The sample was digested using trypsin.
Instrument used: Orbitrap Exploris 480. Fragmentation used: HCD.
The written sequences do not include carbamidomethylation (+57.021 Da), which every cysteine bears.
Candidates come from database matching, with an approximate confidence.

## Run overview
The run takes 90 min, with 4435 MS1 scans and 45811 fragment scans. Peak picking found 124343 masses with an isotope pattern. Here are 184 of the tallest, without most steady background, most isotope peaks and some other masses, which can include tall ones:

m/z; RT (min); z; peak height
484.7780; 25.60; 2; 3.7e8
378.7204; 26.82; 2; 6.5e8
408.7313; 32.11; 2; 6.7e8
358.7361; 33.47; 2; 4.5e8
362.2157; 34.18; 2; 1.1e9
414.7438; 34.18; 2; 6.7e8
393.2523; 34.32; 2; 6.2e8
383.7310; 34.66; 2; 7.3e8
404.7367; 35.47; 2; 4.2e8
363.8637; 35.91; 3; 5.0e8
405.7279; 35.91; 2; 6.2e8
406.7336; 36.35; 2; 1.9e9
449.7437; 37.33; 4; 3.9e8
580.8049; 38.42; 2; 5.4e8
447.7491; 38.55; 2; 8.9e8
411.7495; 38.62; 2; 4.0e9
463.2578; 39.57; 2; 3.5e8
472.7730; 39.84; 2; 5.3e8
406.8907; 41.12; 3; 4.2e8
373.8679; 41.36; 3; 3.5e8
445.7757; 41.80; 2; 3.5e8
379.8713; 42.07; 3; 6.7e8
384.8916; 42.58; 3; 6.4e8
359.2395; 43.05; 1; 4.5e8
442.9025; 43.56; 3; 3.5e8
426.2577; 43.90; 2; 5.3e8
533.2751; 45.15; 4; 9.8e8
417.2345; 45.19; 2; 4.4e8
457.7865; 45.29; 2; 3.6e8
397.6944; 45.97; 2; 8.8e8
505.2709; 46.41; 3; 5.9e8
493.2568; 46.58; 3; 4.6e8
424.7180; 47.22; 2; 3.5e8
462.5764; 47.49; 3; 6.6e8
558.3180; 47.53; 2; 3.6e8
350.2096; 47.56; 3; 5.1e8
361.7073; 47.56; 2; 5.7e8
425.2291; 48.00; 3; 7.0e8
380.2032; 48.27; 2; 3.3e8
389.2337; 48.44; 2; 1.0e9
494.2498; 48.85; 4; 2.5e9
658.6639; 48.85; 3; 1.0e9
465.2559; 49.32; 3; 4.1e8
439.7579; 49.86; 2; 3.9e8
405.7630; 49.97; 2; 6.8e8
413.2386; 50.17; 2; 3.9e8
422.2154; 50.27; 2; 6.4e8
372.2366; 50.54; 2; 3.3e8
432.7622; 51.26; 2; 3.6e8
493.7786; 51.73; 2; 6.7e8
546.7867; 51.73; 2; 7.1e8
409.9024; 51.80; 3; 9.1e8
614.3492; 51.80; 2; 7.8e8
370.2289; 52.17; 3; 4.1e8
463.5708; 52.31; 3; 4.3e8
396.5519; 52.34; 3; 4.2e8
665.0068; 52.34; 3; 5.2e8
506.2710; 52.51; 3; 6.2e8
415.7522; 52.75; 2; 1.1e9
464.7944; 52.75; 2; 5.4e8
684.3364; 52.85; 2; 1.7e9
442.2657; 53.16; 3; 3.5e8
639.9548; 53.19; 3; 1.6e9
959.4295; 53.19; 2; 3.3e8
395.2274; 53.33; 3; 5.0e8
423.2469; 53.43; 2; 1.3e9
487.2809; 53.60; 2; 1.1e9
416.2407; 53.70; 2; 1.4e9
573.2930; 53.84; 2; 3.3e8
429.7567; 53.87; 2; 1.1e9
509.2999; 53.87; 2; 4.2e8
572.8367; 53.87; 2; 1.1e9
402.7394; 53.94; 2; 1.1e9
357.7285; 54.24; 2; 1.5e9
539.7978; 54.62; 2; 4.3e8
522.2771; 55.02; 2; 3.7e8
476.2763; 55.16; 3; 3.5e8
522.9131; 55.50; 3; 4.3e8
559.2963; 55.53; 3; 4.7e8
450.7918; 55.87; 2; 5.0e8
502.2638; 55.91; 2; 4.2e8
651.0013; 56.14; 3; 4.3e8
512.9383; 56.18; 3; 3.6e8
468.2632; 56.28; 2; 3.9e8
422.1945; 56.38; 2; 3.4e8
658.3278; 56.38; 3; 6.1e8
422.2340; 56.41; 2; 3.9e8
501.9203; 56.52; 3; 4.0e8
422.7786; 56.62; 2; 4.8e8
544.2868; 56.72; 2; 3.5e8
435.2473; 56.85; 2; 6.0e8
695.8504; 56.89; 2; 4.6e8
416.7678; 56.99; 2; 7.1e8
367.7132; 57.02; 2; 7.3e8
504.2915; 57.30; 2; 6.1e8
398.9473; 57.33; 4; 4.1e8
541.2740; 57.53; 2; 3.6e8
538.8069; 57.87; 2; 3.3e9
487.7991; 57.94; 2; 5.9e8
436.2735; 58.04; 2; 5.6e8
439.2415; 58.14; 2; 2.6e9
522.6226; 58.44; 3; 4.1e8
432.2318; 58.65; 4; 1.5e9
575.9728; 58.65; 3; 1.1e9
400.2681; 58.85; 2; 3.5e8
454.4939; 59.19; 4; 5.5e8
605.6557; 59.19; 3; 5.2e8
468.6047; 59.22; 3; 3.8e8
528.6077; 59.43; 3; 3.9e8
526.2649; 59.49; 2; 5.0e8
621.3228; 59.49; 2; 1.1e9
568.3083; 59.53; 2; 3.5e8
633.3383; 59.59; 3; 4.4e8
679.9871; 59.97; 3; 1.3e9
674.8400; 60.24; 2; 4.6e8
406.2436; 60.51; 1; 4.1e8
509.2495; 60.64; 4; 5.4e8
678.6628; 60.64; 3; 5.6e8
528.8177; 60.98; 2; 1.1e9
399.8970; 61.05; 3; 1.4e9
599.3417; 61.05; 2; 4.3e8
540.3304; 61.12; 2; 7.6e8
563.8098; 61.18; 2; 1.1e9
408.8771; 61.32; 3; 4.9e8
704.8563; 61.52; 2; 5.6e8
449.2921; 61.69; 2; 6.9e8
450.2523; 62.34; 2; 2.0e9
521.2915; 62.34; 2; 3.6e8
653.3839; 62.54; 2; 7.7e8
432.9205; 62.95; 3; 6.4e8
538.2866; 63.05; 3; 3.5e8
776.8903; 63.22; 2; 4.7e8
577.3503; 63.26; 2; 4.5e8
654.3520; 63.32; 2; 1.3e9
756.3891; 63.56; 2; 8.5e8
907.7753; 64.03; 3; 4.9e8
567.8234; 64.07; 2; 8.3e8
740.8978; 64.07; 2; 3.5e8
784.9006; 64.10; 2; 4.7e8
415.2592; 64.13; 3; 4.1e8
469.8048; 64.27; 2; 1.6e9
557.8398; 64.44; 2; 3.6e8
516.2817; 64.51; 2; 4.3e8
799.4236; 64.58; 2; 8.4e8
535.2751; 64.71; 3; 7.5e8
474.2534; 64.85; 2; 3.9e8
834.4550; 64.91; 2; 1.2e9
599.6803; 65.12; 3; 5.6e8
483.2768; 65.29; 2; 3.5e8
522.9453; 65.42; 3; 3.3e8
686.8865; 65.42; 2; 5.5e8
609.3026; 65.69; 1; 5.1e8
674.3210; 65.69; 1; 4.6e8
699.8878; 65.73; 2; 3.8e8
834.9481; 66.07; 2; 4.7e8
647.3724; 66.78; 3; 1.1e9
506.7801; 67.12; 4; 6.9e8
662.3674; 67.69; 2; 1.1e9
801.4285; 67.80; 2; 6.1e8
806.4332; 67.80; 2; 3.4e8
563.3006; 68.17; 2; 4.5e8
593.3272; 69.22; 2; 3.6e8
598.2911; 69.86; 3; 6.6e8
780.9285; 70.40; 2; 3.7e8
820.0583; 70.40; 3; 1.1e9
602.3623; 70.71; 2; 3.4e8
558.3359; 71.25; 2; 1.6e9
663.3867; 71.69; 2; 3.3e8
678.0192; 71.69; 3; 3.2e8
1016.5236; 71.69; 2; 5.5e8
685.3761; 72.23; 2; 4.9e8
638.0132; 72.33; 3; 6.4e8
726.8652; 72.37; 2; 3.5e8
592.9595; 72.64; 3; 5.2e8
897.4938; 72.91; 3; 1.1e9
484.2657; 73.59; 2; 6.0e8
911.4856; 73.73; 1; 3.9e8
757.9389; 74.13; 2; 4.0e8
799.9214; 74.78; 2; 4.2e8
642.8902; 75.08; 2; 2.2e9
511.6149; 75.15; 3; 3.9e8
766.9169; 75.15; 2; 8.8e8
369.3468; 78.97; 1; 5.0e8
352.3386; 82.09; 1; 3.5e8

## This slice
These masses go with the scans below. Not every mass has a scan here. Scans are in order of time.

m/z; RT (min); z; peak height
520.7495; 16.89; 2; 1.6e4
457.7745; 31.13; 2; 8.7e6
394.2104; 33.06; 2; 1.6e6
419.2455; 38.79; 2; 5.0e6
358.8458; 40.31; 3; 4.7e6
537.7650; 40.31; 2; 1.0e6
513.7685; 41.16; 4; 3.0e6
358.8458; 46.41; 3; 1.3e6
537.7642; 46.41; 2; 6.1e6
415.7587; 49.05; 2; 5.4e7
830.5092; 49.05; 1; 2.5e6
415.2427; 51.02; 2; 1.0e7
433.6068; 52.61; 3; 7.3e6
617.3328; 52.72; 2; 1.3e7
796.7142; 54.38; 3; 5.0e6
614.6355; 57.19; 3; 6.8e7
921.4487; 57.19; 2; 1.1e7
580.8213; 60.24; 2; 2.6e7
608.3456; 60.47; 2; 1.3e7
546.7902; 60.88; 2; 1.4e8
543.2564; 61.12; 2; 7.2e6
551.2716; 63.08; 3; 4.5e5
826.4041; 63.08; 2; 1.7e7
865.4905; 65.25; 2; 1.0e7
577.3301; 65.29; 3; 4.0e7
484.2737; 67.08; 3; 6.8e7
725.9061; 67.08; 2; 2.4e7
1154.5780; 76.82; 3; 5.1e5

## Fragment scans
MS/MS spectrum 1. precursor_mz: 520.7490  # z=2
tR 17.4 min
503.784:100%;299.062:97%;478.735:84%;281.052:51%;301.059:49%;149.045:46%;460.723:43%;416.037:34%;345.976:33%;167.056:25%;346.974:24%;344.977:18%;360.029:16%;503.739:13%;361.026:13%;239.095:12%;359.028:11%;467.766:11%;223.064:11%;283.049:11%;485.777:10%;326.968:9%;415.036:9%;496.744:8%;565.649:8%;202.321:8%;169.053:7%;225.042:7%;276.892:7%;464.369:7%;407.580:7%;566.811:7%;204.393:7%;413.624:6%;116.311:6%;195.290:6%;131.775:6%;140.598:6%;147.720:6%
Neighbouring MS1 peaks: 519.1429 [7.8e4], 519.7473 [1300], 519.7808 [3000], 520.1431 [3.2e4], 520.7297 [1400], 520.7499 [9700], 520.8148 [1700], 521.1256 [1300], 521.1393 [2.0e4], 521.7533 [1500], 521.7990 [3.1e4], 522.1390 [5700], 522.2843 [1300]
Fragment assignments: no assignments
Proposed peptides: no reliable match

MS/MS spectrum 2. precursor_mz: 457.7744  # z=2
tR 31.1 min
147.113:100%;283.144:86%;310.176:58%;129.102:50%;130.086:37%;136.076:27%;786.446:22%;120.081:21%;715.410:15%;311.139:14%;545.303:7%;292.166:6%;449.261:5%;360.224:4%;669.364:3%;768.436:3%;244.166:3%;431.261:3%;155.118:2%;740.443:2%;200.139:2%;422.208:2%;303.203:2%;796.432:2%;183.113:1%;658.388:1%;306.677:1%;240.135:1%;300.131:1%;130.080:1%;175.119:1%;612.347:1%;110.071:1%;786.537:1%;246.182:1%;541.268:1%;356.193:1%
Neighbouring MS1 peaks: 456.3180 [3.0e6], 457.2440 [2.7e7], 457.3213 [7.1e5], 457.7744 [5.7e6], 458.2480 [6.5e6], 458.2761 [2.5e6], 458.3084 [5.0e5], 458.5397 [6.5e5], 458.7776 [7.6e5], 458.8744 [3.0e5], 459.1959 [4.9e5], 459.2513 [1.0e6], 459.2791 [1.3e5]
Fragment assignments:
* 147.113 = y1
* 129.102 = y1-H2O
* 130.086 = y1-NH3
* 786.446 = y9
* 715.410 = y8
* 545.303 = y6
* 449.261 = p-NH3(2+)
* 360.224 = y4
* 669.364 = b8
* 768.436 = b9
* 431.261 = y5
* 740.443 = a9
* 200.139 = b2
* 303.203 = y3
* 183.113 = b2-NH3
* 658.388 = y7
* 306.677 = b7(2+)
* 240.135 = b3-NH3
* 300.131 = internal NAGG
* 612.347 = b7
* 246.182 = y2
* 356.193 = internal AGIN
Proposed peptides:
1) KAGINAGGVK	high

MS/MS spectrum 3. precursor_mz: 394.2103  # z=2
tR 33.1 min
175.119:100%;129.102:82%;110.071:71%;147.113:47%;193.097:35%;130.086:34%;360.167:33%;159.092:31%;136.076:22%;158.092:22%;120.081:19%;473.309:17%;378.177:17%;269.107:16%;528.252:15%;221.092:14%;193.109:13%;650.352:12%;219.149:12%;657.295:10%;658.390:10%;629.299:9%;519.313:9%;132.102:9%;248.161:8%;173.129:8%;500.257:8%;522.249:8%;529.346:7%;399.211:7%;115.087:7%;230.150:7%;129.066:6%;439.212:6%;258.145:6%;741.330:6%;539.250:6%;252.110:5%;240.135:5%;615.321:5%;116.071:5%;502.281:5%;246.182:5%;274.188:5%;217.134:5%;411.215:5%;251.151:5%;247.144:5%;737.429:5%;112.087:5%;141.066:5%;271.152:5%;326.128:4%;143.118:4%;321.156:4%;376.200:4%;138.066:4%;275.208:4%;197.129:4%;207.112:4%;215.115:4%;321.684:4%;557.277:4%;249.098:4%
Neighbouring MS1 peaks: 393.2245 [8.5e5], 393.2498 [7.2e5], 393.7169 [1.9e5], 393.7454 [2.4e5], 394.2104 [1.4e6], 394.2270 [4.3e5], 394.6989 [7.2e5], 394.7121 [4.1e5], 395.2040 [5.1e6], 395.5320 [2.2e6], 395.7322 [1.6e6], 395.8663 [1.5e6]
Fragment assignments:
* 129.102 = y1-H2O
* 110.071 = Imm-H
* 147.113 = y1
* 130.086 = y1-NH3
* 269.107 = b2
* 650.352 = y6
* 519.313 = y5
* 248.161 = y2
* 522.249 = b5-H2O
* 230.150 = y2-H2O
* 439.212 = b4
* 502.281 = y5-NH3
* 411.215 = a4
* 326.128 = b3
* 321.156 = b6(2+)
Proposed peptides:
1) HMGLTTK	high

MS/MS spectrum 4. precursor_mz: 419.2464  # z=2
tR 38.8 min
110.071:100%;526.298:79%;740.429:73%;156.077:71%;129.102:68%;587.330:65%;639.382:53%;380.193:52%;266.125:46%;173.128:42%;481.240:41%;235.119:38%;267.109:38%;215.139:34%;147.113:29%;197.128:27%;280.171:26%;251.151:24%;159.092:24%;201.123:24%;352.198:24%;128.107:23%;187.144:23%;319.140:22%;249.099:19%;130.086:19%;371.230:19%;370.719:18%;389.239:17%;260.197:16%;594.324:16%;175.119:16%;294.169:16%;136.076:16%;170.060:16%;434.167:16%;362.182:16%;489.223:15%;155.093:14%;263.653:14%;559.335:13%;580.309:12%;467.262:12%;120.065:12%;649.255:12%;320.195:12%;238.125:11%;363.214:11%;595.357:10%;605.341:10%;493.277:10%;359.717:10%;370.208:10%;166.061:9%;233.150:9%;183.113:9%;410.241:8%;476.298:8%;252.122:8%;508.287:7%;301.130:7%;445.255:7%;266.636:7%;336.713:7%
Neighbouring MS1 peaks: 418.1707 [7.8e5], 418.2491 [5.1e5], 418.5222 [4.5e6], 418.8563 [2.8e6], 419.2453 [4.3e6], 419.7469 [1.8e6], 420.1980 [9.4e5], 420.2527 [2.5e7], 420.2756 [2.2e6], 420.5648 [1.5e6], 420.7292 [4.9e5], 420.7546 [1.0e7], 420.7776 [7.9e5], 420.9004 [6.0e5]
Fragment assignments:
* 110.071 = Imm-H
* 587.330 = b5-H2O
* 215.139 = a2
* 352.198 = y3-H2O
* 371.230 = b3
* 294.169 = b5-H2O(2+)
* 467.262 = y4
* 120.065 = y1
* 363.214 = internal KPH
* 595.357 = y5
* 605.341 = b5
* 359.717 = b6(2+)
* 370.208 = y3
* 233.150 = y2
* 410.241 = p-H2O(2+)
* 476.298 = internal IKPH
Proposed peptides:
1) EIKPHLT	high

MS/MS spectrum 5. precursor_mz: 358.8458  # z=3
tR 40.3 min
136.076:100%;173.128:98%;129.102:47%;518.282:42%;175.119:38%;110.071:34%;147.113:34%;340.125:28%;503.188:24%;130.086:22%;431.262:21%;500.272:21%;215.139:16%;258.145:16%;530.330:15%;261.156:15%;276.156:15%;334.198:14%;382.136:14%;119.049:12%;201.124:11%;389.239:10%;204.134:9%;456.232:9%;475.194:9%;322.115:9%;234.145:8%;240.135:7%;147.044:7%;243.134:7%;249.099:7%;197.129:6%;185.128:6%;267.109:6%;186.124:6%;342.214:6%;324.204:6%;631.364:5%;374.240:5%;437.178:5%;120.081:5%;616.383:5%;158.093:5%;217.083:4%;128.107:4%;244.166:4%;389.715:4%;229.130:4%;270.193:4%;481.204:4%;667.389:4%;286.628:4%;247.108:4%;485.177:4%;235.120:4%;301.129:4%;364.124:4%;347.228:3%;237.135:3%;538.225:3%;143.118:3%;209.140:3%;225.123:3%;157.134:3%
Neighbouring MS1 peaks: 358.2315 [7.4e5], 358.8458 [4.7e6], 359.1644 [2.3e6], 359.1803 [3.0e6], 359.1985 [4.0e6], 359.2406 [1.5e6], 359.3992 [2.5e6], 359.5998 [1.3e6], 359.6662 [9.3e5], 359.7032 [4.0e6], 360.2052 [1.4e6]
Fragment assignments:
* 136.076 = Imm-Y
* 129.102 = y1-H2O
* 110.071 = Imm-H
* 147.113 = y1
* 130.086 = y1-NH3
* 431.262 = y5
* 530.330 = y6
* 261.156 = y3
* 334.198 = y7(2+)
* 382.136 = internal DEH
* 204.134 = y2
* 456.232 = y9(2+)
* 186.124 = y2-H2O
* 374.240 = y4
* 389.715 = y8-H2O(2+)
* 481.204 = internal DEHV
* 667.389 = y7
* 364.124 = internal DEH-H2O
Proposed peptides:
1) YDEHVGLGGK	high

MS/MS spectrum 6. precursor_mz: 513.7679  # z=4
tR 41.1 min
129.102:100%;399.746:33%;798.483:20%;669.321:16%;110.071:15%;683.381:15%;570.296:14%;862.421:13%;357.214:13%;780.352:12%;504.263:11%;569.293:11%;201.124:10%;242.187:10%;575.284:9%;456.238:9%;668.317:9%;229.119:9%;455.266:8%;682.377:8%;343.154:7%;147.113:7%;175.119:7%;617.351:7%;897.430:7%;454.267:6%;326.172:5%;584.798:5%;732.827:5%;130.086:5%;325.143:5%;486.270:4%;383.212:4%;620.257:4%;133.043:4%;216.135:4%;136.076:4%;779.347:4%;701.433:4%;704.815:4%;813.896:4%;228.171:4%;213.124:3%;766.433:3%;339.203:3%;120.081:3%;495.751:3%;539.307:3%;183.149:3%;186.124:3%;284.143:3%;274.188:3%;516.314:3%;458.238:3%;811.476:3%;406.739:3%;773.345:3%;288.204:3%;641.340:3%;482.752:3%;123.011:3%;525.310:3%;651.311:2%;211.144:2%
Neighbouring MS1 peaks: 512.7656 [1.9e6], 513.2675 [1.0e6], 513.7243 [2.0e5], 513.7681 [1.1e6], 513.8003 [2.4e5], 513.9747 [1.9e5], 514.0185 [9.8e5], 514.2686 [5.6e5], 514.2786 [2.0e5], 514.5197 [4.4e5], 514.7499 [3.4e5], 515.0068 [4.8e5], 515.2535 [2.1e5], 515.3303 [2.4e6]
Fragment assignments:
* 129.102 = y1-H2O
* 110.071 = Imm-H
* 862.421 = y16(2+)
* 504.263 = y8-NH3(2+)
* 201.124 = b2
* 242.187 = y2-H2O
* 575.284 = y16(3+)
* 147.113 = y1
* 584.798 = y10(2+)
* 130.086 = y1-NH3
* 133.043 = Imm-C(cam)
* 813.896 = y15(2+)
* 641.340 = b13(2+)
* 525.310 = y4
Proposed peptides:
1) ISKPGGCAIGSRPMDQHIK	fairly high

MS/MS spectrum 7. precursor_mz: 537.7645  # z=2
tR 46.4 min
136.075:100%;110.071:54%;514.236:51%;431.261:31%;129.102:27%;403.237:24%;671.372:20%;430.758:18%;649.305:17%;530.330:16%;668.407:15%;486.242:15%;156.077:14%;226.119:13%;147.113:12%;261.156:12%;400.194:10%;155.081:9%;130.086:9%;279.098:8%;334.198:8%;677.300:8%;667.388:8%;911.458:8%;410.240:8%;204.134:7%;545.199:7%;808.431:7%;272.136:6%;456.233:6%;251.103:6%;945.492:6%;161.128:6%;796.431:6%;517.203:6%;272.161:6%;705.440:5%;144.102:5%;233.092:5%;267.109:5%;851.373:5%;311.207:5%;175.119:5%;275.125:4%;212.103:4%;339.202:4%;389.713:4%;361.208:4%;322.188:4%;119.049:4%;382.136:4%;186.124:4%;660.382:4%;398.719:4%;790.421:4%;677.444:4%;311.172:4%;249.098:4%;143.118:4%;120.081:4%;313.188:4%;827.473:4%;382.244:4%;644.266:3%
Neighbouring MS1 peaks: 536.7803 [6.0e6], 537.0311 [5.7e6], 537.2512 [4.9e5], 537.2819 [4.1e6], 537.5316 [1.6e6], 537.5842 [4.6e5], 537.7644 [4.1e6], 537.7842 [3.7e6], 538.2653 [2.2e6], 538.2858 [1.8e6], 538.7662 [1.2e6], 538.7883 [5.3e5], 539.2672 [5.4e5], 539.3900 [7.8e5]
Same neutral mass as scan 5, in a different charge state, but 6 min later. Recurring here: that scan's y1, y2, y3, y5, y6, y7, y7(2+) and y9(2+).
Fragment assignments:
* 136.075 = Imm-Y
* 110.071 = Imm-H
* 431.261 = y5
* 129.102 = y1-H2O
* 530.330 = y6
* 147.113 = y1
* 261.156 = y3
* 130.086 = y1-NH3
* 279.098 = b2
* 334.198 = y7(2+)
* 667.388 = y7
* 911.458 = y9
* 204.134 = y2
* 545.199 = b4
* 456.233 = y9(2+)
* 251.103 = a2
* 796.431 = y8
* 517.203 = a4
* 267.109 = internal EH
* 389.713 = y8-H2O(2+)
* 382.136 = internal DEH
* 186.124 = y2-H2O
* 398.719 = y8(2+)
* 249.098 = internal EH-H2O
* 644.266 = b5
Proposed peptides:
1) YDEHVGLGGK	high

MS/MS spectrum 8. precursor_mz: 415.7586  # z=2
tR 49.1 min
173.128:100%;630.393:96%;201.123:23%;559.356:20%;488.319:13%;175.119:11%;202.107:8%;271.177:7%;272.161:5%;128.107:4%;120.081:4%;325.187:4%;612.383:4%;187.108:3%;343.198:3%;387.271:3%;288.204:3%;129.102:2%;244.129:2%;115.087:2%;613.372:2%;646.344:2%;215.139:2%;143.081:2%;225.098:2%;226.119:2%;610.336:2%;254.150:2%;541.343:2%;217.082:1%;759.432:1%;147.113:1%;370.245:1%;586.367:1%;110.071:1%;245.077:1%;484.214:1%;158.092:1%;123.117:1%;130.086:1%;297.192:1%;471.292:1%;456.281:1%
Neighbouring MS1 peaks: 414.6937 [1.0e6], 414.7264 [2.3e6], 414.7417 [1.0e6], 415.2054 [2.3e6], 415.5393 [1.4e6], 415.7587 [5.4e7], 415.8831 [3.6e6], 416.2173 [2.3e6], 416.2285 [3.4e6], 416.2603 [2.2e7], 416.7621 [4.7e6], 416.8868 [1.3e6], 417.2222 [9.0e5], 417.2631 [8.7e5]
Fragment assignments:
* 173.128 = a2
* 630.393 = y6
* 201.123 = b2
* 559.356 = y5
* 488.319 = y4
* 175.119 = y1
* 271.177 = y2-NH3
* 272.161 = b3
* 325.187 = b4-H2O
* 612.383 = y6-H2O
* 343.198 = b4
* 387.271 = y3
* 288.204 = y2
* 244.129 = internal AAT
* 115.087 = internal AA-CO
* 613.372 = y6-NH3
* 143.081 = internal AA
* 226.119 = internal AAT-H2O
* 254.150 = b3-H2O
* 541.343 = y5-H2O
* 370.245 = y3-NH3
* 158.092 = y1-NH3
* 471.292 = y4-NH3
Proposed peptides:
1) SIAATVIR	high

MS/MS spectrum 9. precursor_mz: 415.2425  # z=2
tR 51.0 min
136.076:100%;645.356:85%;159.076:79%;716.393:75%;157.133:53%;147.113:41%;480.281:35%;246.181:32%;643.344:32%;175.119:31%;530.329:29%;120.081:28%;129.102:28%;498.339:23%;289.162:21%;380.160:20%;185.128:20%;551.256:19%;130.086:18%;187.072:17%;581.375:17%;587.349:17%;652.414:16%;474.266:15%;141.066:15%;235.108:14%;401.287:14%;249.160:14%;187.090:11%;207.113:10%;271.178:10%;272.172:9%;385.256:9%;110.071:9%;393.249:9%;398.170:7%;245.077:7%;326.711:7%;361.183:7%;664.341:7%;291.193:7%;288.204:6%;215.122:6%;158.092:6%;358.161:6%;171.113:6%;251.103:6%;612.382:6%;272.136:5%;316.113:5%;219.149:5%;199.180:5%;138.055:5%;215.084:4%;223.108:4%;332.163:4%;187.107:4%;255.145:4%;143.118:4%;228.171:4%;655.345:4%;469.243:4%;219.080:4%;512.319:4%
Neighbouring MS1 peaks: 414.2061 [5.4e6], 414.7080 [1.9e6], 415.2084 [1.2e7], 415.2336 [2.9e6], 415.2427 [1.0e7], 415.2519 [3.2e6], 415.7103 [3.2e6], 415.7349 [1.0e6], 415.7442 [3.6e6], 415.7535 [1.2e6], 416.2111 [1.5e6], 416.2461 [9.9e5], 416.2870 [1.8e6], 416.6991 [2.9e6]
Fragment assignments:
* 645.356 = y5
* 716.393 = y6
* 157.133 = a2
* 175.119 = y1
* 530.329 = y4
* 185.128 = b2
* 401.287 = y3
* 271.178 = y2-NH3
* 288.204 = y2
* 158.092 = y1-NH3
* 358.161 = internal DEI
* 316.113 = internal ADE
* 512.319 = y4-H2O
Proposed peptides:
1) LADEILR	high

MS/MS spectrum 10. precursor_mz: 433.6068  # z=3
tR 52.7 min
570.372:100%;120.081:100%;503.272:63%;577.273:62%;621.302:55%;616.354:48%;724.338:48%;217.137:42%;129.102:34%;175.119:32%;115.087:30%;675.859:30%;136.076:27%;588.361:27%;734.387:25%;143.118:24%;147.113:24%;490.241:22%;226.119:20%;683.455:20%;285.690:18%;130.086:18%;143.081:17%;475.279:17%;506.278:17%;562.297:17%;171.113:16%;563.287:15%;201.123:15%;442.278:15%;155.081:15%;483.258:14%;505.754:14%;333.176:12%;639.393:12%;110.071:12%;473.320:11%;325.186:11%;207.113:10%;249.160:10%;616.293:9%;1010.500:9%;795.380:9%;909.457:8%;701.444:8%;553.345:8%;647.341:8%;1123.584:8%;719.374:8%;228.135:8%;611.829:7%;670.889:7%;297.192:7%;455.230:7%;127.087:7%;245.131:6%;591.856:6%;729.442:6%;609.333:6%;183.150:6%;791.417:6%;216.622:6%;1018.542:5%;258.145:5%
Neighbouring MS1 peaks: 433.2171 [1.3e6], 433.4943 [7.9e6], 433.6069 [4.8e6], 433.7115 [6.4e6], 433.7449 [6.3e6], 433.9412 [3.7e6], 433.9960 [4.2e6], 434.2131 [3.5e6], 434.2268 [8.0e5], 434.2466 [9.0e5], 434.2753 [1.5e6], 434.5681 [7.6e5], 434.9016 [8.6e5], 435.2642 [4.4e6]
Fragment assignments:
* 570.372 = y5
* 120.081 = Imm-F
* 503.272 = b4
* 616.354 = b5
* 129.102 = y1-H2O
* 588.361 = a5
* 147.113 = y1
* 683.455 = y6
* 285.690 = y5(2+)
* 130.086 = y1-NH3
* 475.279 = a4
* 473.320 = y4
* 701.444 = a6
* 553.345 = y5-NH3
* 729.442 = b6
* 216.622 = b3(2+)
Proposed peptides:
1) RFQAILPLRGK	high
Further peaks fit a co-eluting peptide: IGLPGAVLTHRPADGEK, charge 4, m/z 433.49; its peaks: b2 171.113, y3 333.176, y6 616.293, y8 909.457, y9 1010.500, y10 1123.584

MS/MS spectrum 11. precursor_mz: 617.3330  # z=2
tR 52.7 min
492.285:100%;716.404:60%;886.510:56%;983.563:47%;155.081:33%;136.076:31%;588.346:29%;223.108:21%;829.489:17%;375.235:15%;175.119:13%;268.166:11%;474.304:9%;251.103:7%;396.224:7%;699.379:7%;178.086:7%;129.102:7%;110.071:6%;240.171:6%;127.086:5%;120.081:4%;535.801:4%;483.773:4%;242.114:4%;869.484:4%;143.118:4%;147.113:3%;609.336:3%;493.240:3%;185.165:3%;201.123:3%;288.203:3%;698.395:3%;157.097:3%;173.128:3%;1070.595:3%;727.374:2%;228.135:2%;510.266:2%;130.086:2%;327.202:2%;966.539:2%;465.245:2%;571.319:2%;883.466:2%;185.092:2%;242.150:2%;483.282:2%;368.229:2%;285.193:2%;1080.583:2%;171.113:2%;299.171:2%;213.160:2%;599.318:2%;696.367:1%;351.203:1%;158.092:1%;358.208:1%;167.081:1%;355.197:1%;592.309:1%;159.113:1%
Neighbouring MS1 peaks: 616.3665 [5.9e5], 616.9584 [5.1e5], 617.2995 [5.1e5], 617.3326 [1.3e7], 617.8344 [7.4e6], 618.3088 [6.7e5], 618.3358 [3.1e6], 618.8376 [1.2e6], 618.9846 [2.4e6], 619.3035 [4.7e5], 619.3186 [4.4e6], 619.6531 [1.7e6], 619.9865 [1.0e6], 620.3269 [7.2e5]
Fragment assignments:
* 492.285 = y9(2+)
* 716.404 = y6
* 886.510 = y8
* 983.563 = y9
* 155.081 = internal PG
* 136.076 = Imm-Y
* 588.346 = y5
* 223.108 = a2
* 829.489 = y7
* 375.235 = y3
* 175.119 = y1
* 268.166 = internal PGI
* 474.304 = y4
* 251.103 = b2
* 396.224 = internal PGIQ
* 699.379 = y6-NH3
* 127.086 = internal PG-CO
* 535.801 = y10(2+)
* 483.773 = y9-NH3(2+)
* 242.114 = internal SPG
* 869.484 = y8-NH3
* 143.118 = internal GI-CO
* 609.336 = internal PGIQNV
* 201.123 = internal SI
* 288.203 = y2
* 698.395 = y6-H2O
* 157.097 = internal SP-CO
* 173.128 = internal SI-CO
* 1070.595 = y10
* 510.266 = internal PGIQN
* 966.539 = y9-NH3
* 571.319 = y5-NH3
* 185.092 = internal SP
* 242.150 = internal IQ
* 483.282 = y9-H2O(2+)
* 171.113 = internal GI
* 299.171 = internal GIQ
* 158.092 = y1-NH3
* 358.208 = y3-NH3
* 167.081 = internal SP-H2O
* 355.197 = internal SPGI
Proposed peptides:
1) YSPGIQNVSIR	high

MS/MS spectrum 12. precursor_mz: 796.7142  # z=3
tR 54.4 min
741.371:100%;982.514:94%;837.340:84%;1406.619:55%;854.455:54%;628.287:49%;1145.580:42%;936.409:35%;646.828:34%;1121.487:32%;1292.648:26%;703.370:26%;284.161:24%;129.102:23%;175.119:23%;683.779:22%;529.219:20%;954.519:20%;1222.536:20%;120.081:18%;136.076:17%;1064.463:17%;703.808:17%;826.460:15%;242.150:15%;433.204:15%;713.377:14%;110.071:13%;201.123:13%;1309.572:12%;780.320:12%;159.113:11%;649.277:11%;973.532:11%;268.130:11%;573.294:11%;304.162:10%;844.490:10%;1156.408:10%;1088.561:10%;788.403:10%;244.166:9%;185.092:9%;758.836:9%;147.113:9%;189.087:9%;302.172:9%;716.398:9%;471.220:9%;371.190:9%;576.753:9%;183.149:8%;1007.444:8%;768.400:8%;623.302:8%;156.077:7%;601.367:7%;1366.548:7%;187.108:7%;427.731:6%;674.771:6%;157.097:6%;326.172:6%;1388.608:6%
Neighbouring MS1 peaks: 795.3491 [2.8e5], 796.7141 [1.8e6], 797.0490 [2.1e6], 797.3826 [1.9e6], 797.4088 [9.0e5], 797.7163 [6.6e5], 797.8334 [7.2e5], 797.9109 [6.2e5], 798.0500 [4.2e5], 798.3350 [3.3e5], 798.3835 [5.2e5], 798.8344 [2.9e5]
Fragment assignments:
* 741.371 = b6
* 982.514 = b8
* 837.340 = y7
* 1406.619 = y14
* 854.455 = b7
* 628.287 = b5
* 936.409 = y8
* 1121.487 = y11
* 129.102 = internal VG-CO
* 175.119 = y1
* 529.219 = b4
* 954.519 = a8
* 1222.536 = y12
* 1064.463 = y10
* 703.808 = y14(2+)
* 826.460 = a7
* 242.150 = internal IQ
* 433.204 = y3
* 713.377 = a6
* 1309.572 = y13
* 780.320 = y6
* 649.277 = y5
* 304.162 = y2
* 185.092 = internal PS
* 758.836 = y15-H2O(2+)
* 471.220 = internal PSTGGA
* 371.190 = b6(2+)
* 1007.444 = y9
* 427.731 = b7(2+)
* 157.097 = internal VG
* 1388.608 = y14-H2O
Proposed peptides:
1) RCPDVIIQPSTGGAVGMTDEER	high
Further peaks fit a co-eluting peptide: STLFGDEKDEVVVR, charge 2, m/z 797.41; its peaks: b2 189.087, b3 302.172, y5 601.367, y6 716.398, y7 844.490, y8 973.532, y9 1088.561, y10 1145.580, y11 1292.648

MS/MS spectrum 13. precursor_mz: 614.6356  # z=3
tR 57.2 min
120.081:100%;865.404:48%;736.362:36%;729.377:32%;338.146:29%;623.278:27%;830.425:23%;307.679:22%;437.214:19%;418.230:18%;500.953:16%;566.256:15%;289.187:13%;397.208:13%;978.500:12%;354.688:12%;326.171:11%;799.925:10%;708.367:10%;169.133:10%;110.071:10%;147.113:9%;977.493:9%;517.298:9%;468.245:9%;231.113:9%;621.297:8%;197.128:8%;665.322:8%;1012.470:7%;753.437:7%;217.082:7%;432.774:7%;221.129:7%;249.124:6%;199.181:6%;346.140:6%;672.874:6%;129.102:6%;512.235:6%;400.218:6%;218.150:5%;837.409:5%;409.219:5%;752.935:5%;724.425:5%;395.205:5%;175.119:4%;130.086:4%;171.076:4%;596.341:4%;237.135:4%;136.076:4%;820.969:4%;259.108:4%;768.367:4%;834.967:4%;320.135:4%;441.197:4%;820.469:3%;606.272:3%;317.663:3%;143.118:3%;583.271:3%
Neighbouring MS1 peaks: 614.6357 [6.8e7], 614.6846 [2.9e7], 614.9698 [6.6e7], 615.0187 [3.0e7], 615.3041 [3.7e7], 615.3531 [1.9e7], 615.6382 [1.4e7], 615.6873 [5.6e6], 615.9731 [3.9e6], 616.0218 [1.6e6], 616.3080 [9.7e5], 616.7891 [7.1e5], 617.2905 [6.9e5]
Fragment assignments:
* 120.081 = Imm-F
* 865.404 = b8
* 736.362 = b7
* 729.377 = y7
* 338.146 = b3
* 623.278 = b6
* 830.425 = y8
* 307.679 = y6(2+)
* 437.214 = b4
* 418.230 = y4
* 566.256 = b5
* 289.187 = y3
* 397.208 = internal PVEA
* 326.171 = internal PVE
* 708.367 = a7
* 169.133 = internal PV-CO
* 110.071 = Imm-H
* 147.113 = y1
* 977.493 = y9
* 517.298 = y5
* 468.245 = internal PVEAA
* 231.113 = internal FT-H2O
* 197.128 = internal PV
* 1012.470 = b9
* 217.082 = internal TD
* 221.129 = internal FT-CO
* 249.124 = internal FT
* 129.102 = y1-H2O
* 400.218 = y4-H2O
* 218.150 = y2
* 837.409 = a8
* 409.219 = a4
* 130.086 = y1-NH3
* 596.341 = y6-H2O
* 237.135 = internal HV
* 320.135 = b3-H2O
* 441.197 = internal DPVE
Proposed peptides:
1) AEHVEGLEFTDPVEAAK	high

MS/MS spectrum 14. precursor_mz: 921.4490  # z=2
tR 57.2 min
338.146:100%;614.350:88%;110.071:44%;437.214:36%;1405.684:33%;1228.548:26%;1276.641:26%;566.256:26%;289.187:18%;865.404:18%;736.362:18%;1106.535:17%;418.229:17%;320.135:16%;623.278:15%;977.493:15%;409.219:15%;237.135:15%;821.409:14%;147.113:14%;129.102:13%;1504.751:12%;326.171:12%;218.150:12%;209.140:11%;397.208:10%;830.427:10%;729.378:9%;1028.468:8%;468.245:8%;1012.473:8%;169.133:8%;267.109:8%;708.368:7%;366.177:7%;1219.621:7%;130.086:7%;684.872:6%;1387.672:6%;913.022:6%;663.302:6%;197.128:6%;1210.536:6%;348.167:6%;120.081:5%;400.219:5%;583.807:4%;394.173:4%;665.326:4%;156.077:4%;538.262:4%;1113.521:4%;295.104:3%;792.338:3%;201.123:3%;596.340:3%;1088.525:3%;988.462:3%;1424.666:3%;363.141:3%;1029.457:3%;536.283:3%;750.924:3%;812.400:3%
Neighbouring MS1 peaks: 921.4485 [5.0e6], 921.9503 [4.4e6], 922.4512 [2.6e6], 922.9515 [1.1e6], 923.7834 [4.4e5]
The same neutral mass as scan 13, in a different charge state and at about the same time. The peaks in common include scan 13's b9, y1, y2, y3, y4, y7, y8 and y9.
Fragment assignments:
* 338.146 = b3
* 614.350 = y6
* 110.071 = Imm-H
* 437.214 = b4
* 1405.684 = y13
* 1228.548 = b11
* 1276.641 = y12
* 566.256 = b5
* 289.187 = y3
* 865.404 = b8
* 736.362 = b7
* 1106.535 = y10
* 418.229 = y4
* 320.135 = b3-H2O
* 623.278 = b6
* 977.493 = y9
* 409.219 = a4
* 237.135 = internal HV
* 821.409 = y15(2+)
* 147.113 = y1
* 129.102 = y1-H2O
* 1504.751 = y14
* 326.171 = internal PVE
* 218.150 = y2
* 209.140 = internal HV-CO
* 397.208 = internal PVEA
* 830.427 = y8
* 729.378 = y7
* 468.245 = internal PVEAA
* 1012.473 = b9
* 169.133 = internal PV-CO
* 267.109 = internal EH
* 708.368 = a7
* 366.177 = internal EHV
* 1219.621 = y11
* 130.086 = y1-NH3
* 1387.672 = y13-H2O
* 663.302 = b12(2+)
* 197.128 = internal PV
* 1210.536 = b11-H2O
* 348.167 = internal EHV-H2O
* 120.081 = Imm-F
* 400.219 = y4-H2O
* 538.262 = a5
* 1113.521 = b10
* 201.123 = y2-NH3
* 596.340 = y6-H2O
* 1088.525 = y10-H2O
* 1424.666 = b13
Proposed peptides:
1) AEHVEGLEFTDPVEAAK	high

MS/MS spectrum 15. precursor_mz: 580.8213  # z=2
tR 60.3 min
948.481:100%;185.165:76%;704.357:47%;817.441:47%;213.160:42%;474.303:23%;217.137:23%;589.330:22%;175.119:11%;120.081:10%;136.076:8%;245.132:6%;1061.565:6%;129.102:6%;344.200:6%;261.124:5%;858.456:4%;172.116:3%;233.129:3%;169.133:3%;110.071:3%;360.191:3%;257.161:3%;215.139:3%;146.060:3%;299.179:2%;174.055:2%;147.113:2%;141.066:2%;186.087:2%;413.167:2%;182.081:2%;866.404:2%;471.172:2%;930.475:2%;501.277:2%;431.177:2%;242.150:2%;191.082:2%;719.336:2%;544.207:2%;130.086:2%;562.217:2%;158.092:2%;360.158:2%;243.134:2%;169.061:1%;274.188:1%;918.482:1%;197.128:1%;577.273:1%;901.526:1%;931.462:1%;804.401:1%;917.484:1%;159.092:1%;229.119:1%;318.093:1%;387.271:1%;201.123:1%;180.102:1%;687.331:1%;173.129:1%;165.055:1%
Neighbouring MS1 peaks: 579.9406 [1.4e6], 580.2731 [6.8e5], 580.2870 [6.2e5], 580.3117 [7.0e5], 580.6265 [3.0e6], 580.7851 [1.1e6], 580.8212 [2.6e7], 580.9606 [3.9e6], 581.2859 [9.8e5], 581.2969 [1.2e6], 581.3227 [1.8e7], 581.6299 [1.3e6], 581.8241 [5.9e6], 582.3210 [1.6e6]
Fragment assignments:
* 948.481 = y8
* 185.165 = a2
* 704.357 = y6
* 817.441 = y7
* 213.160 = b2
* 474.303 = y4
* 217.137 = internal IM-CO
* 589.330 = y5
* 175.119 = y1
* 245.132 = internal IM
* 1061.565 = y9
* 344.200 = b3
* 257.161 = y2-NH3
* 930.475 = y8-H2O
* 431.177 = internal IDDS
* 158.092 = y1-NH3
* 360.158 = internal MID
* 274.188 = y2
* 931.462 = y8-NH3
* 229.119 = internal ID
* 318.093 = internal DDS
* 387.271 = y3
* 201.123 = internal SI
* 687.331 = b6
* 173.129 = internal SI-CO
Proposed peptides:
1) VIMIDDSIVR	high

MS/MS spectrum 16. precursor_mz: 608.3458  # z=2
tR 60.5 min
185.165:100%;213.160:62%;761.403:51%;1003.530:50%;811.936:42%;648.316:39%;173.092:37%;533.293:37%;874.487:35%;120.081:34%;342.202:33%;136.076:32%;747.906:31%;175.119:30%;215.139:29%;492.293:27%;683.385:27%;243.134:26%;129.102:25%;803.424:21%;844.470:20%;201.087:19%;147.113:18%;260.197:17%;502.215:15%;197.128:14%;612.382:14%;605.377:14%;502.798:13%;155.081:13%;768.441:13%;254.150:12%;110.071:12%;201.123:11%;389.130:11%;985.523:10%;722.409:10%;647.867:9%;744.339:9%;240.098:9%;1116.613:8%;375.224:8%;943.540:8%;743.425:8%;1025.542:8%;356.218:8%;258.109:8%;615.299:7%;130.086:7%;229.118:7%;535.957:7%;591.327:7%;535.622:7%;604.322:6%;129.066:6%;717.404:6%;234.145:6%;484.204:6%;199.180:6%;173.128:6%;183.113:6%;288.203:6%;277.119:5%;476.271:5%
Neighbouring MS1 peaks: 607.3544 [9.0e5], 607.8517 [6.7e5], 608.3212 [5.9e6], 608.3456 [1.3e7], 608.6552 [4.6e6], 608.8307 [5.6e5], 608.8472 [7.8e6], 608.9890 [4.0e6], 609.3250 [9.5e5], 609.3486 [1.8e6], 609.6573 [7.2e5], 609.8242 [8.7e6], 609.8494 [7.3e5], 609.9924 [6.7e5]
Fragment assignments:
* 185.165 = a2
* 213.160 = b2
* 761.403 = y7
* 1003.530 = y9
* 648.316 = y6
* 533.293 = y5
* 874.487 = y8
* 342.202 = b3
* 215.139 = internal LE-CO
* 243.134 = internal LE
* 129.102 = y1-H2O
* 147.113 = y1
* 260.197 = y2
* 201.123 = internal ID-CO
* 389.130 = internal DGTD
* 985.523 = y9-H2O
* 722.409 = b7-H2O
* 1116.613 = y10
* 375.224 = y3
* 356.218 = internal LEI
* 130.086 = y1-NH3
* 229.118 = internal ID
* 476.271 = y4
Proposed peptides:
1) VLEIIDGTDIK	high

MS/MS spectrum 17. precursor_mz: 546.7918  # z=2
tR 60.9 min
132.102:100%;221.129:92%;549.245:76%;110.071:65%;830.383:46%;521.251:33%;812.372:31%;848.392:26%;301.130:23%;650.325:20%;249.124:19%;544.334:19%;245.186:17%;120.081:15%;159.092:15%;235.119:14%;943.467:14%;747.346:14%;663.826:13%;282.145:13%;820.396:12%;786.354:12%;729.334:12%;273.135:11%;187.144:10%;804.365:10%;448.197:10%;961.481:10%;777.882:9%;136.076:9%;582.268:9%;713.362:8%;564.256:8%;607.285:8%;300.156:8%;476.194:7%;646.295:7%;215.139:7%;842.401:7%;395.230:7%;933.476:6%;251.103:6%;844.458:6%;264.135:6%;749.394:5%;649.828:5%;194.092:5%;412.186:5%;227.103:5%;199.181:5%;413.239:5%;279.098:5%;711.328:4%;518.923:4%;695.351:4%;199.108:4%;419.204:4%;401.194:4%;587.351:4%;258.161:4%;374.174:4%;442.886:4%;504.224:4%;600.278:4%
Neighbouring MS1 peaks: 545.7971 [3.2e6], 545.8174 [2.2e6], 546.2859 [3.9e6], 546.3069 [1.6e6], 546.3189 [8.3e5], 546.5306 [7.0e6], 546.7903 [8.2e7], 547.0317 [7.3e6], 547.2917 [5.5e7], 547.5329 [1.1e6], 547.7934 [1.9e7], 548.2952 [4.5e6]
Fragment assignments: no assignments
Proposed peptides: unassigned

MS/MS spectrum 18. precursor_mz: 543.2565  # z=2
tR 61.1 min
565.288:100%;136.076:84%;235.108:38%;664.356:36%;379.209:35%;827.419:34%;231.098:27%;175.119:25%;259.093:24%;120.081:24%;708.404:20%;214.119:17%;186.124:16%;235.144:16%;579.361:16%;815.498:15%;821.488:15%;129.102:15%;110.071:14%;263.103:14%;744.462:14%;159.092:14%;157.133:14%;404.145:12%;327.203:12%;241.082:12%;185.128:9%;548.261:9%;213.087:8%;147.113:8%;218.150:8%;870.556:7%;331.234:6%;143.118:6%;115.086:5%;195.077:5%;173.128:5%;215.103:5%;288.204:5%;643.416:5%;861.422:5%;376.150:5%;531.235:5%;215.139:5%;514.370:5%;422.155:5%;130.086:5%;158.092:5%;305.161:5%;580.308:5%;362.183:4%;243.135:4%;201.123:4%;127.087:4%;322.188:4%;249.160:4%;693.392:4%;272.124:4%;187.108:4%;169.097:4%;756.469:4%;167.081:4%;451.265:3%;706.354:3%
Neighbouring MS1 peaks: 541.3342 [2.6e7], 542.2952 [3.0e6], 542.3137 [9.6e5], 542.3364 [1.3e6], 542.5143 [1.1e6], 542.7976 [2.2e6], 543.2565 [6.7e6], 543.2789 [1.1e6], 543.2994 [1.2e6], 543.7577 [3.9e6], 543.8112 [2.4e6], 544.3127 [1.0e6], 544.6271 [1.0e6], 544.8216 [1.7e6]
Fragment assignments:
* 565.288 = y4
* 136.076 = Imm-Y
* 664.356 = y5
* 379.209 = y3
* 827.419 = y6
* 231.098 = a2
* 175.119 = y1
* 259.093 = b2
* 120.081 = Imm-F
* 159.092 = Imm-W
* 404.145 = b3-H2O
* 241.082 = b2-H2O
* 548.261 = y4-NH3
* 422.155 = b3
* 158.092 = y1-NH3
* 305.161 = y2-NH3
* 362.183 = y3-NH3
* 322.188 = y2
Proposed peptides:
1) EEYVWGFR	high

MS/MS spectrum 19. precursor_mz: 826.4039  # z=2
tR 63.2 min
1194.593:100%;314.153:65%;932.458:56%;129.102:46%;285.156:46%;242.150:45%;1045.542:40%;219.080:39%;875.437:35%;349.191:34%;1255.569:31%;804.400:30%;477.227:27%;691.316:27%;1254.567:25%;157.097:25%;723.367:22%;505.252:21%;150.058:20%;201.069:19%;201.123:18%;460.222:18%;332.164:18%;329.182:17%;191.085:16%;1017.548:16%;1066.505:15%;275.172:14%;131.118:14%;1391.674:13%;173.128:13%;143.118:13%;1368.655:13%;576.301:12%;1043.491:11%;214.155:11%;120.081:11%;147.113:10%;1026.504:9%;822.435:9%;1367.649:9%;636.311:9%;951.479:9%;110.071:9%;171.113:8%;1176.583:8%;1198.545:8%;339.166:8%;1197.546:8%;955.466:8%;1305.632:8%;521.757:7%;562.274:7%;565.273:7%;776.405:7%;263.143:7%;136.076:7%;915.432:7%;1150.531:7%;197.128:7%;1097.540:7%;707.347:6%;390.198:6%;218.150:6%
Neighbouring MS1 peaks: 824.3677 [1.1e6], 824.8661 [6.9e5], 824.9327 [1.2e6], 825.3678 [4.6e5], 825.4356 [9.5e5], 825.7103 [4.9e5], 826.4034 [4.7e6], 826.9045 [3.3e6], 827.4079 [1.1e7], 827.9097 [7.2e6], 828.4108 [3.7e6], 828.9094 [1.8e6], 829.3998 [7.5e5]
Fragment assignments:
* 129.102 = a2
* 285.156 = b3
* 1255.569 = y12 iso1
* 477.227 = y5
* 1254.567 = y12
* 157.097 = b2
* 723.367 = y7
* 201.123 = y2-NH3
* 1066.505 = y10
* 275.172 = y3
* 1368.655 = y13 iso1
* 576.301 = y6
* 120.081 = Imm-F
* 147.113 = y1
* 822.435 = y8
* 1367.649 = y13
* 951.479 = y9
* 1198.545 = y11 iso1
* 1197.546 = y11
* 390.198 = y4
* 218.150 = y2
Proposed peptides:
1) GVQLGMDEVFVSDGAK	high

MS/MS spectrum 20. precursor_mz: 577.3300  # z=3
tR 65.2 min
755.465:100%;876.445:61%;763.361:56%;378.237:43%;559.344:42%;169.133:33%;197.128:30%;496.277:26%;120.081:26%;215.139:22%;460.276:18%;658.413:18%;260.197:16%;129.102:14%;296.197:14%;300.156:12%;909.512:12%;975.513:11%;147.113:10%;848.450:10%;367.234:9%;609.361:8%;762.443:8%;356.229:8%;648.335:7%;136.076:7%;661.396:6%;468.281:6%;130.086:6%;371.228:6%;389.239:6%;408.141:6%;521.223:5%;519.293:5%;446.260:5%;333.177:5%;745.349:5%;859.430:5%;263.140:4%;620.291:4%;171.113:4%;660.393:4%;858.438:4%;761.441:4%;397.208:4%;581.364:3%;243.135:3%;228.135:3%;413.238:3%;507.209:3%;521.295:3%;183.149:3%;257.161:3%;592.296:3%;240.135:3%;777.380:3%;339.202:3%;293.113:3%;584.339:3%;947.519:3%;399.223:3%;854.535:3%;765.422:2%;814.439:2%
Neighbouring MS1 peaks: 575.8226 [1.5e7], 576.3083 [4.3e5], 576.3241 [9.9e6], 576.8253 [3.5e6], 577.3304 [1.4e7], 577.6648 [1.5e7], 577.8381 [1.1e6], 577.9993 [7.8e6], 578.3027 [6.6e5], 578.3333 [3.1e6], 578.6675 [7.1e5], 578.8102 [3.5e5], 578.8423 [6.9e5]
Fragment assignments:
* 755.465 = y7
* 876.445 = b7
* 763.361 = b6
* 378.237 = y7(2+)
* 559.344 = y5
* 169.133 = internal VP-CO
* 197.128 = internal VP
* 496.277 = internal PVVAE
* 120.081 = b2-H2O(2+)
* 215.139 = internal EL-CO
* 460.276 = y4
* 658.413 = y6
* 260.197 = y2
* 129.102 = y1-H2O
* 296.197 = internal VPV
* 300.156 = internal VAE
* 975.513 = b8
* 147.113 = y1
* 848.450 = a7
* 367.234 = internal PVVA
* 609.361 = internal PVVAEL
* 356.229 = b3
* 648.335 = b5
* 136.076 = Imm-Y
* 130.086 = y1-NH3
* 371.228 = y3-H2O
* 389.239 = y3
* 408.141 = internal YED
* 521.223 = internal YEDL
* 519.293 = b4
* 745.349 = b6-H2O
* 263.140 = internal VY
* 171.113 = internal VA
* 858.438 = b7-H2O
* 243.135 = internal EL
* 228.135 = internal QV
* 413.238 = internal VAEL
* 507.209 = internal VYED
* 257.161 = b2
* 240.135 = b2-NH3
* 339.202 = b3-NH3
* 293.113 = internal YE
* 947.519 = a8
* 399.223 = internal VVAE
* 854.535 = y8
Proposed peptides:
1) KQVYEDLVPVVAELK	high

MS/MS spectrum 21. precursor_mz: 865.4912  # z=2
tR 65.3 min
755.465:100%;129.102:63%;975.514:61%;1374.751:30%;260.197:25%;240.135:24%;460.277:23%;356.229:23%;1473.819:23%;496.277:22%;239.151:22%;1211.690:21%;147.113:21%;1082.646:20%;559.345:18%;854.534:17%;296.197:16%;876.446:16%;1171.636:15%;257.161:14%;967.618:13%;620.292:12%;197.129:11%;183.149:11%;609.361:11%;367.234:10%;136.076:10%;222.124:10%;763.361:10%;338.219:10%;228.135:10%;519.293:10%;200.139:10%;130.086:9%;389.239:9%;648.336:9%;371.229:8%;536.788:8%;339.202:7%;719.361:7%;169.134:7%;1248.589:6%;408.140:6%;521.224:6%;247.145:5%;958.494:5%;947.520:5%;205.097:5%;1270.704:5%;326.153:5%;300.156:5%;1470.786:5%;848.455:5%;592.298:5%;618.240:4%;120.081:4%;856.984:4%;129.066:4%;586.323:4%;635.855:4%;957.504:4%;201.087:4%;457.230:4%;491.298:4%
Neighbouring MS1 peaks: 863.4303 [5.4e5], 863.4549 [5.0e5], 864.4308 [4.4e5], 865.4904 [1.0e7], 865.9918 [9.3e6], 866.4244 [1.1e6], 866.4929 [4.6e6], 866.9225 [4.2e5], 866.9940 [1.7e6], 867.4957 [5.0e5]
Same neutral mass as scan 20, at another charge and at about the same time. Shared peaks include scan 20's b8, y1, y2, y3, y4, y5, y7 and y8.
Fragment assignments:
* 755.465 = y7
* 129.102 = y1-H2O
* 975.514 = b8
* 1374.751 = y12
* 260.197 = y2
* 240.135 = b2-NH3
* 460.277 = y4
* 356.229 = b3
* 1473.819 = y13
* 496.277 = internal PVVAE
* 239.151 = b2-H2O
* 1211.690 = y11
* 147.113 = y1
* 1082.646 = y10
* 559.345 = y5
* 854.534 = y8
* 296.197 = internal VPV
* 876.446 = b7
* 1171.636 = b10
* 257.161 = b2
* 967.618 = y9
* 197.129 = internal VP
* 609.361 = internal PVVAEL
* 367.234 = internal PVVA
* 136.076 = Imm-Y
* 763.361 = b6
* 338.219 = b3-H2O
* 228.135 = internal QV
* 519.293 = b4
* 200.139 = internal QV-CO
* 130.086 = y1-NH3
* 389.239 = y3
* 648.336 = b5
* 371.229 = y3-H2O
* 536.788 = b9(2+)
* 339.202 = b3-NH3
* 169.134 = internal VP-CO
* 408.140 = internal YED
* 521.224 = internal YEDL
* 958.494 = b8-NH3
* 947.520 = a8
* 1270.704 = b11
* 300.156 = internal VAE
* 1470.786 = b13
* 848.455 = a7
* 856.984 = p-NH3(2+)
* 586.323 = b10(2+)
* 635.855 = b11(2+)
* 957.504 = b8-H2O
* 201.087 = internal AE
* 457.230 = internal EDLV
* 491.298 = a4
Proposed peptides:
1) KQVYEDLVPVVAELK	high

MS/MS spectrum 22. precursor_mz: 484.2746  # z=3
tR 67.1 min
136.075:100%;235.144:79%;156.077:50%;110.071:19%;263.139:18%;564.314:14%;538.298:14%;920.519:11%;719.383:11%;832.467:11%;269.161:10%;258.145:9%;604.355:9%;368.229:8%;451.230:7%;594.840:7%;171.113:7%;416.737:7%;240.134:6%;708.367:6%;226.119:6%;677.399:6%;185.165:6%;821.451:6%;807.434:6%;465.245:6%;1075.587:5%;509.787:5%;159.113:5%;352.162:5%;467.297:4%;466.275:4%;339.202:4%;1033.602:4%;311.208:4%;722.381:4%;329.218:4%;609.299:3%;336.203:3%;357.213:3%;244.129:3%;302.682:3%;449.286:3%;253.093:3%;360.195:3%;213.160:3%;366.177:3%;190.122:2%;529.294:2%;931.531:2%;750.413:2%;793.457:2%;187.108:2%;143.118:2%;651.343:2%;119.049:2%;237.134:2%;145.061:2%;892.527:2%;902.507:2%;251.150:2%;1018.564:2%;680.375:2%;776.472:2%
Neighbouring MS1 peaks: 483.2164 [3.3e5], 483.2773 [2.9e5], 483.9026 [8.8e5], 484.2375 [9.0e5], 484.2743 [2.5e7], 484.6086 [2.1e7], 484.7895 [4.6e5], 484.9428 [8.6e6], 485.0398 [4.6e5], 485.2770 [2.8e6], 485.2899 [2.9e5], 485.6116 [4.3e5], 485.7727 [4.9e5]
Fragment assignments:
* 136.075 = Imm-Y
* 235.144 = a2
* 156.077 = y1
* 110.071 = Imm-H
* 263.139 = b2
* 538.298 = y10(2+)
* 719.383 = y6
* 832.467 = y7
* 269.161 = y2
* 258.145 = internal LGS
* 604.355 = y5
* 368.229 = y3
* 451.230 = internal DHVV
* 594.840 = y11(2+)
* 171.113 = internal LG
* 416.737 = y7(2+)
* 240.134 = internal LGS-H2O
* 226.119 = internal GSV-H2O
* 185.165 = internal VL-CO
* 465.245 = internal VLDH
* 1075.587 = y10
* 509.787 = y9(2+)
* 159.113 = internal SV-CO
* 352.162 = internal DHV
* 467.297 = y4
* 466.275 = y8(2+)
* 336.203 = internal HVV
* 357.213 = internal VLGS
* 244.129 = internal GSV
* 302.682 = y5(2+)
* 449.286 = y4-H2O
* 253.093 = internal DH
* 360.195 = y6(2+)
* 213.160 = internal VL
* 366.177 = internal LDH
* 529.294 = y10-H2O(2+)
* 931.531 = y8
* 187.108 = internal SV
* 143.118 = internal LG-CO
* 237.134 = internal HV
* 145.061 = internal GS
* 251.150 = y2-H2O
* 1018.564 = y9
Proposed peptides:
1) YVLGSVLDHVVLH	high

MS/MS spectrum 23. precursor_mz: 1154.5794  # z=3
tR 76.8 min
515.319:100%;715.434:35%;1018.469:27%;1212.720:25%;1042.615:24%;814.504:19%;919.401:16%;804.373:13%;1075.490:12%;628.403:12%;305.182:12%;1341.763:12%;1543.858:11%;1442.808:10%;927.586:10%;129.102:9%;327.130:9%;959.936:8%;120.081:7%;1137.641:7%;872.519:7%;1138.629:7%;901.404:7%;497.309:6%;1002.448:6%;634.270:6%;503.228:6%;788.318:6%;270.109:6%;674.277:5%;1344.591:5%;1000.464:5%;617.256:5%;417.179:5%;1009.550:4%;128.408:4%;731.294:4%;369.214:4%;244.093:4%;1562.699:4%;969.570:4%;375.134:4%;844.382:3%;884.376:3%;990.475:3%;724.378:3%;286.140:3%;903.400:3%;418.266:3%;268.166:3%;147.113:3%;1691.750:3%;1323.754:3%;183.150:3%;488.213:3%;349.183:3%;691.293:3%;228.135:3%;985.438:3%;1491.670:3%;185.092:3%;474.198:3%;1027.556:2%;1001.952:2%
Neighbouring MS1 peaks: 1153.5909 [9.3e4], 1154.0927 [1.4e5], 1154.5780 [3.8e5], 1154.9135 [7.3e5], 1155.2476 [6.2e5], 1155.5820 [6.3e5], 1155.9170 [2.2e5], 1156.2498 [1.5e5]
Fragment assignments:
* 515.319 = y5
* 715.434 = y7
* 1018.469 = b9
* 1212.720 = y12
* 1042.615 = y10
* 814.504 = y8
* 919.401 = b8
* 804.373 = b7
* 1075.490 = b10
* 628.403 = y6
* 305.182 = y3
* 1341.763 = y13
* 1543.858 = y15
* 1442.808 = y14
* 927.586 = y9
* 129.102 = y1-H2O
* 327.130 = internal GPGD
* 959.936 = b18(2+)
* 120.081 = Imm-F
* 497.309 = y5-H2O
* 1002.448 = b19-NH3(2+) iso1
* 634.270 = b5
* 503.228 = b4
* 270.109 = internal PGD
* 1344.591 = b13
* 1000.464 = b9-H2O
* 617.256 = internal PGDFAE
* 417.179 = internal DMGL
* 369.214 = internal PLGT
* 244.093 = internal QD
* 1562.699 = b15
* 375.134 = internal MQD
* 990.475 = a9
* 286.140 = internal GLD
* 903.400 = b17(2+)
* 418.266 = y4
* 268.166 = internal PLG
* 147.113 = y1
* 1691.750 = b16
* 1323.754 = y13-H2O
* 488.213 = internal PGDFA
* 691.293 = b6
* 228.135 = internal NL
* 1491.670 = b14
* 1001.952 = b19-NH3(2+)
Proposed peptides:
1) KMQDMGLDVGPGDFAENLTTEGIDLVSLPLGTK	high

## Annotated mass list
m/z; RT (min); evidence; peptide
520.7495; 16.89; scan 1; not assigned
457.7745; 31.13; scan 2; KAGINAGGVK
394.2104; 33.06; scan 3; HMGLTTK
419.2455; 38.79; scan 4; EIKPHLT
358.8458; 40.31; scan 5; YDEHVGLGGK
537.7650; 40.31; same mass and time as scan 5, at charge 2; YDEHVGLGGK
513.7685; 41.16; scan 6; ISKPGGCAIGSRPMDQHIK
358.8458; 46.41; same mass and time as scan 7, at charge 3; YDEHVGLGGK
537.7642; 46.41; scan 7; YDEHVGLGGK
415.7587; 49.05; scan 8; SIAATVIR
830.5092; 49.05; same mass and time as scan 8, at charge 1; SIAATVIR
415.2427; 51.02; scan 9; LADEILR
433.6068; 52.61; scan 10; RFQAILPLRGK
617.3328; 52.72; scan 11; YSPGIQNVSIR
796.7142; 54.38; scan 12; RCPDVIIQPSTGGAVGMTDEER
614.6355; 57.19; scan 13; AEHVEGLEFTDPVEAAK
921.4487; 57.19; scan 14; AEHVEGLEFTDPVEAAK
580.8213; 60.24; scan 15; VIMIDDSIVR
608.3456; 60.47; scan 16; VLEIIDGTDIK
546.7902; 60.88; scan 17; not assigned
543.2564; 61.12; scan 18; EEYVWGFR
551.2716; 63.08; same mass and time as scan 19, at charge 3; GVQLGMDEVFVSDGAK
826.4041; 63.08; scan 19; GVQLGMDEVFVSDGAK
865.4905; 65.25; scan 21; KQVYEDLVPVVAELK
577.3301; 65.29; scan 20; KQVYEDLVPVVAELK
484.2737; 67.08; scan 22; YVLGSVLDHVVLH
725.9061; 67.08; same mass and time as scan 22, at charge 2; YVLGSVLDHVVLH
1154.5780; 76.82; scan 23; KMQDMGLDVGPGDFAENLTTEGIDLVSLPLGTK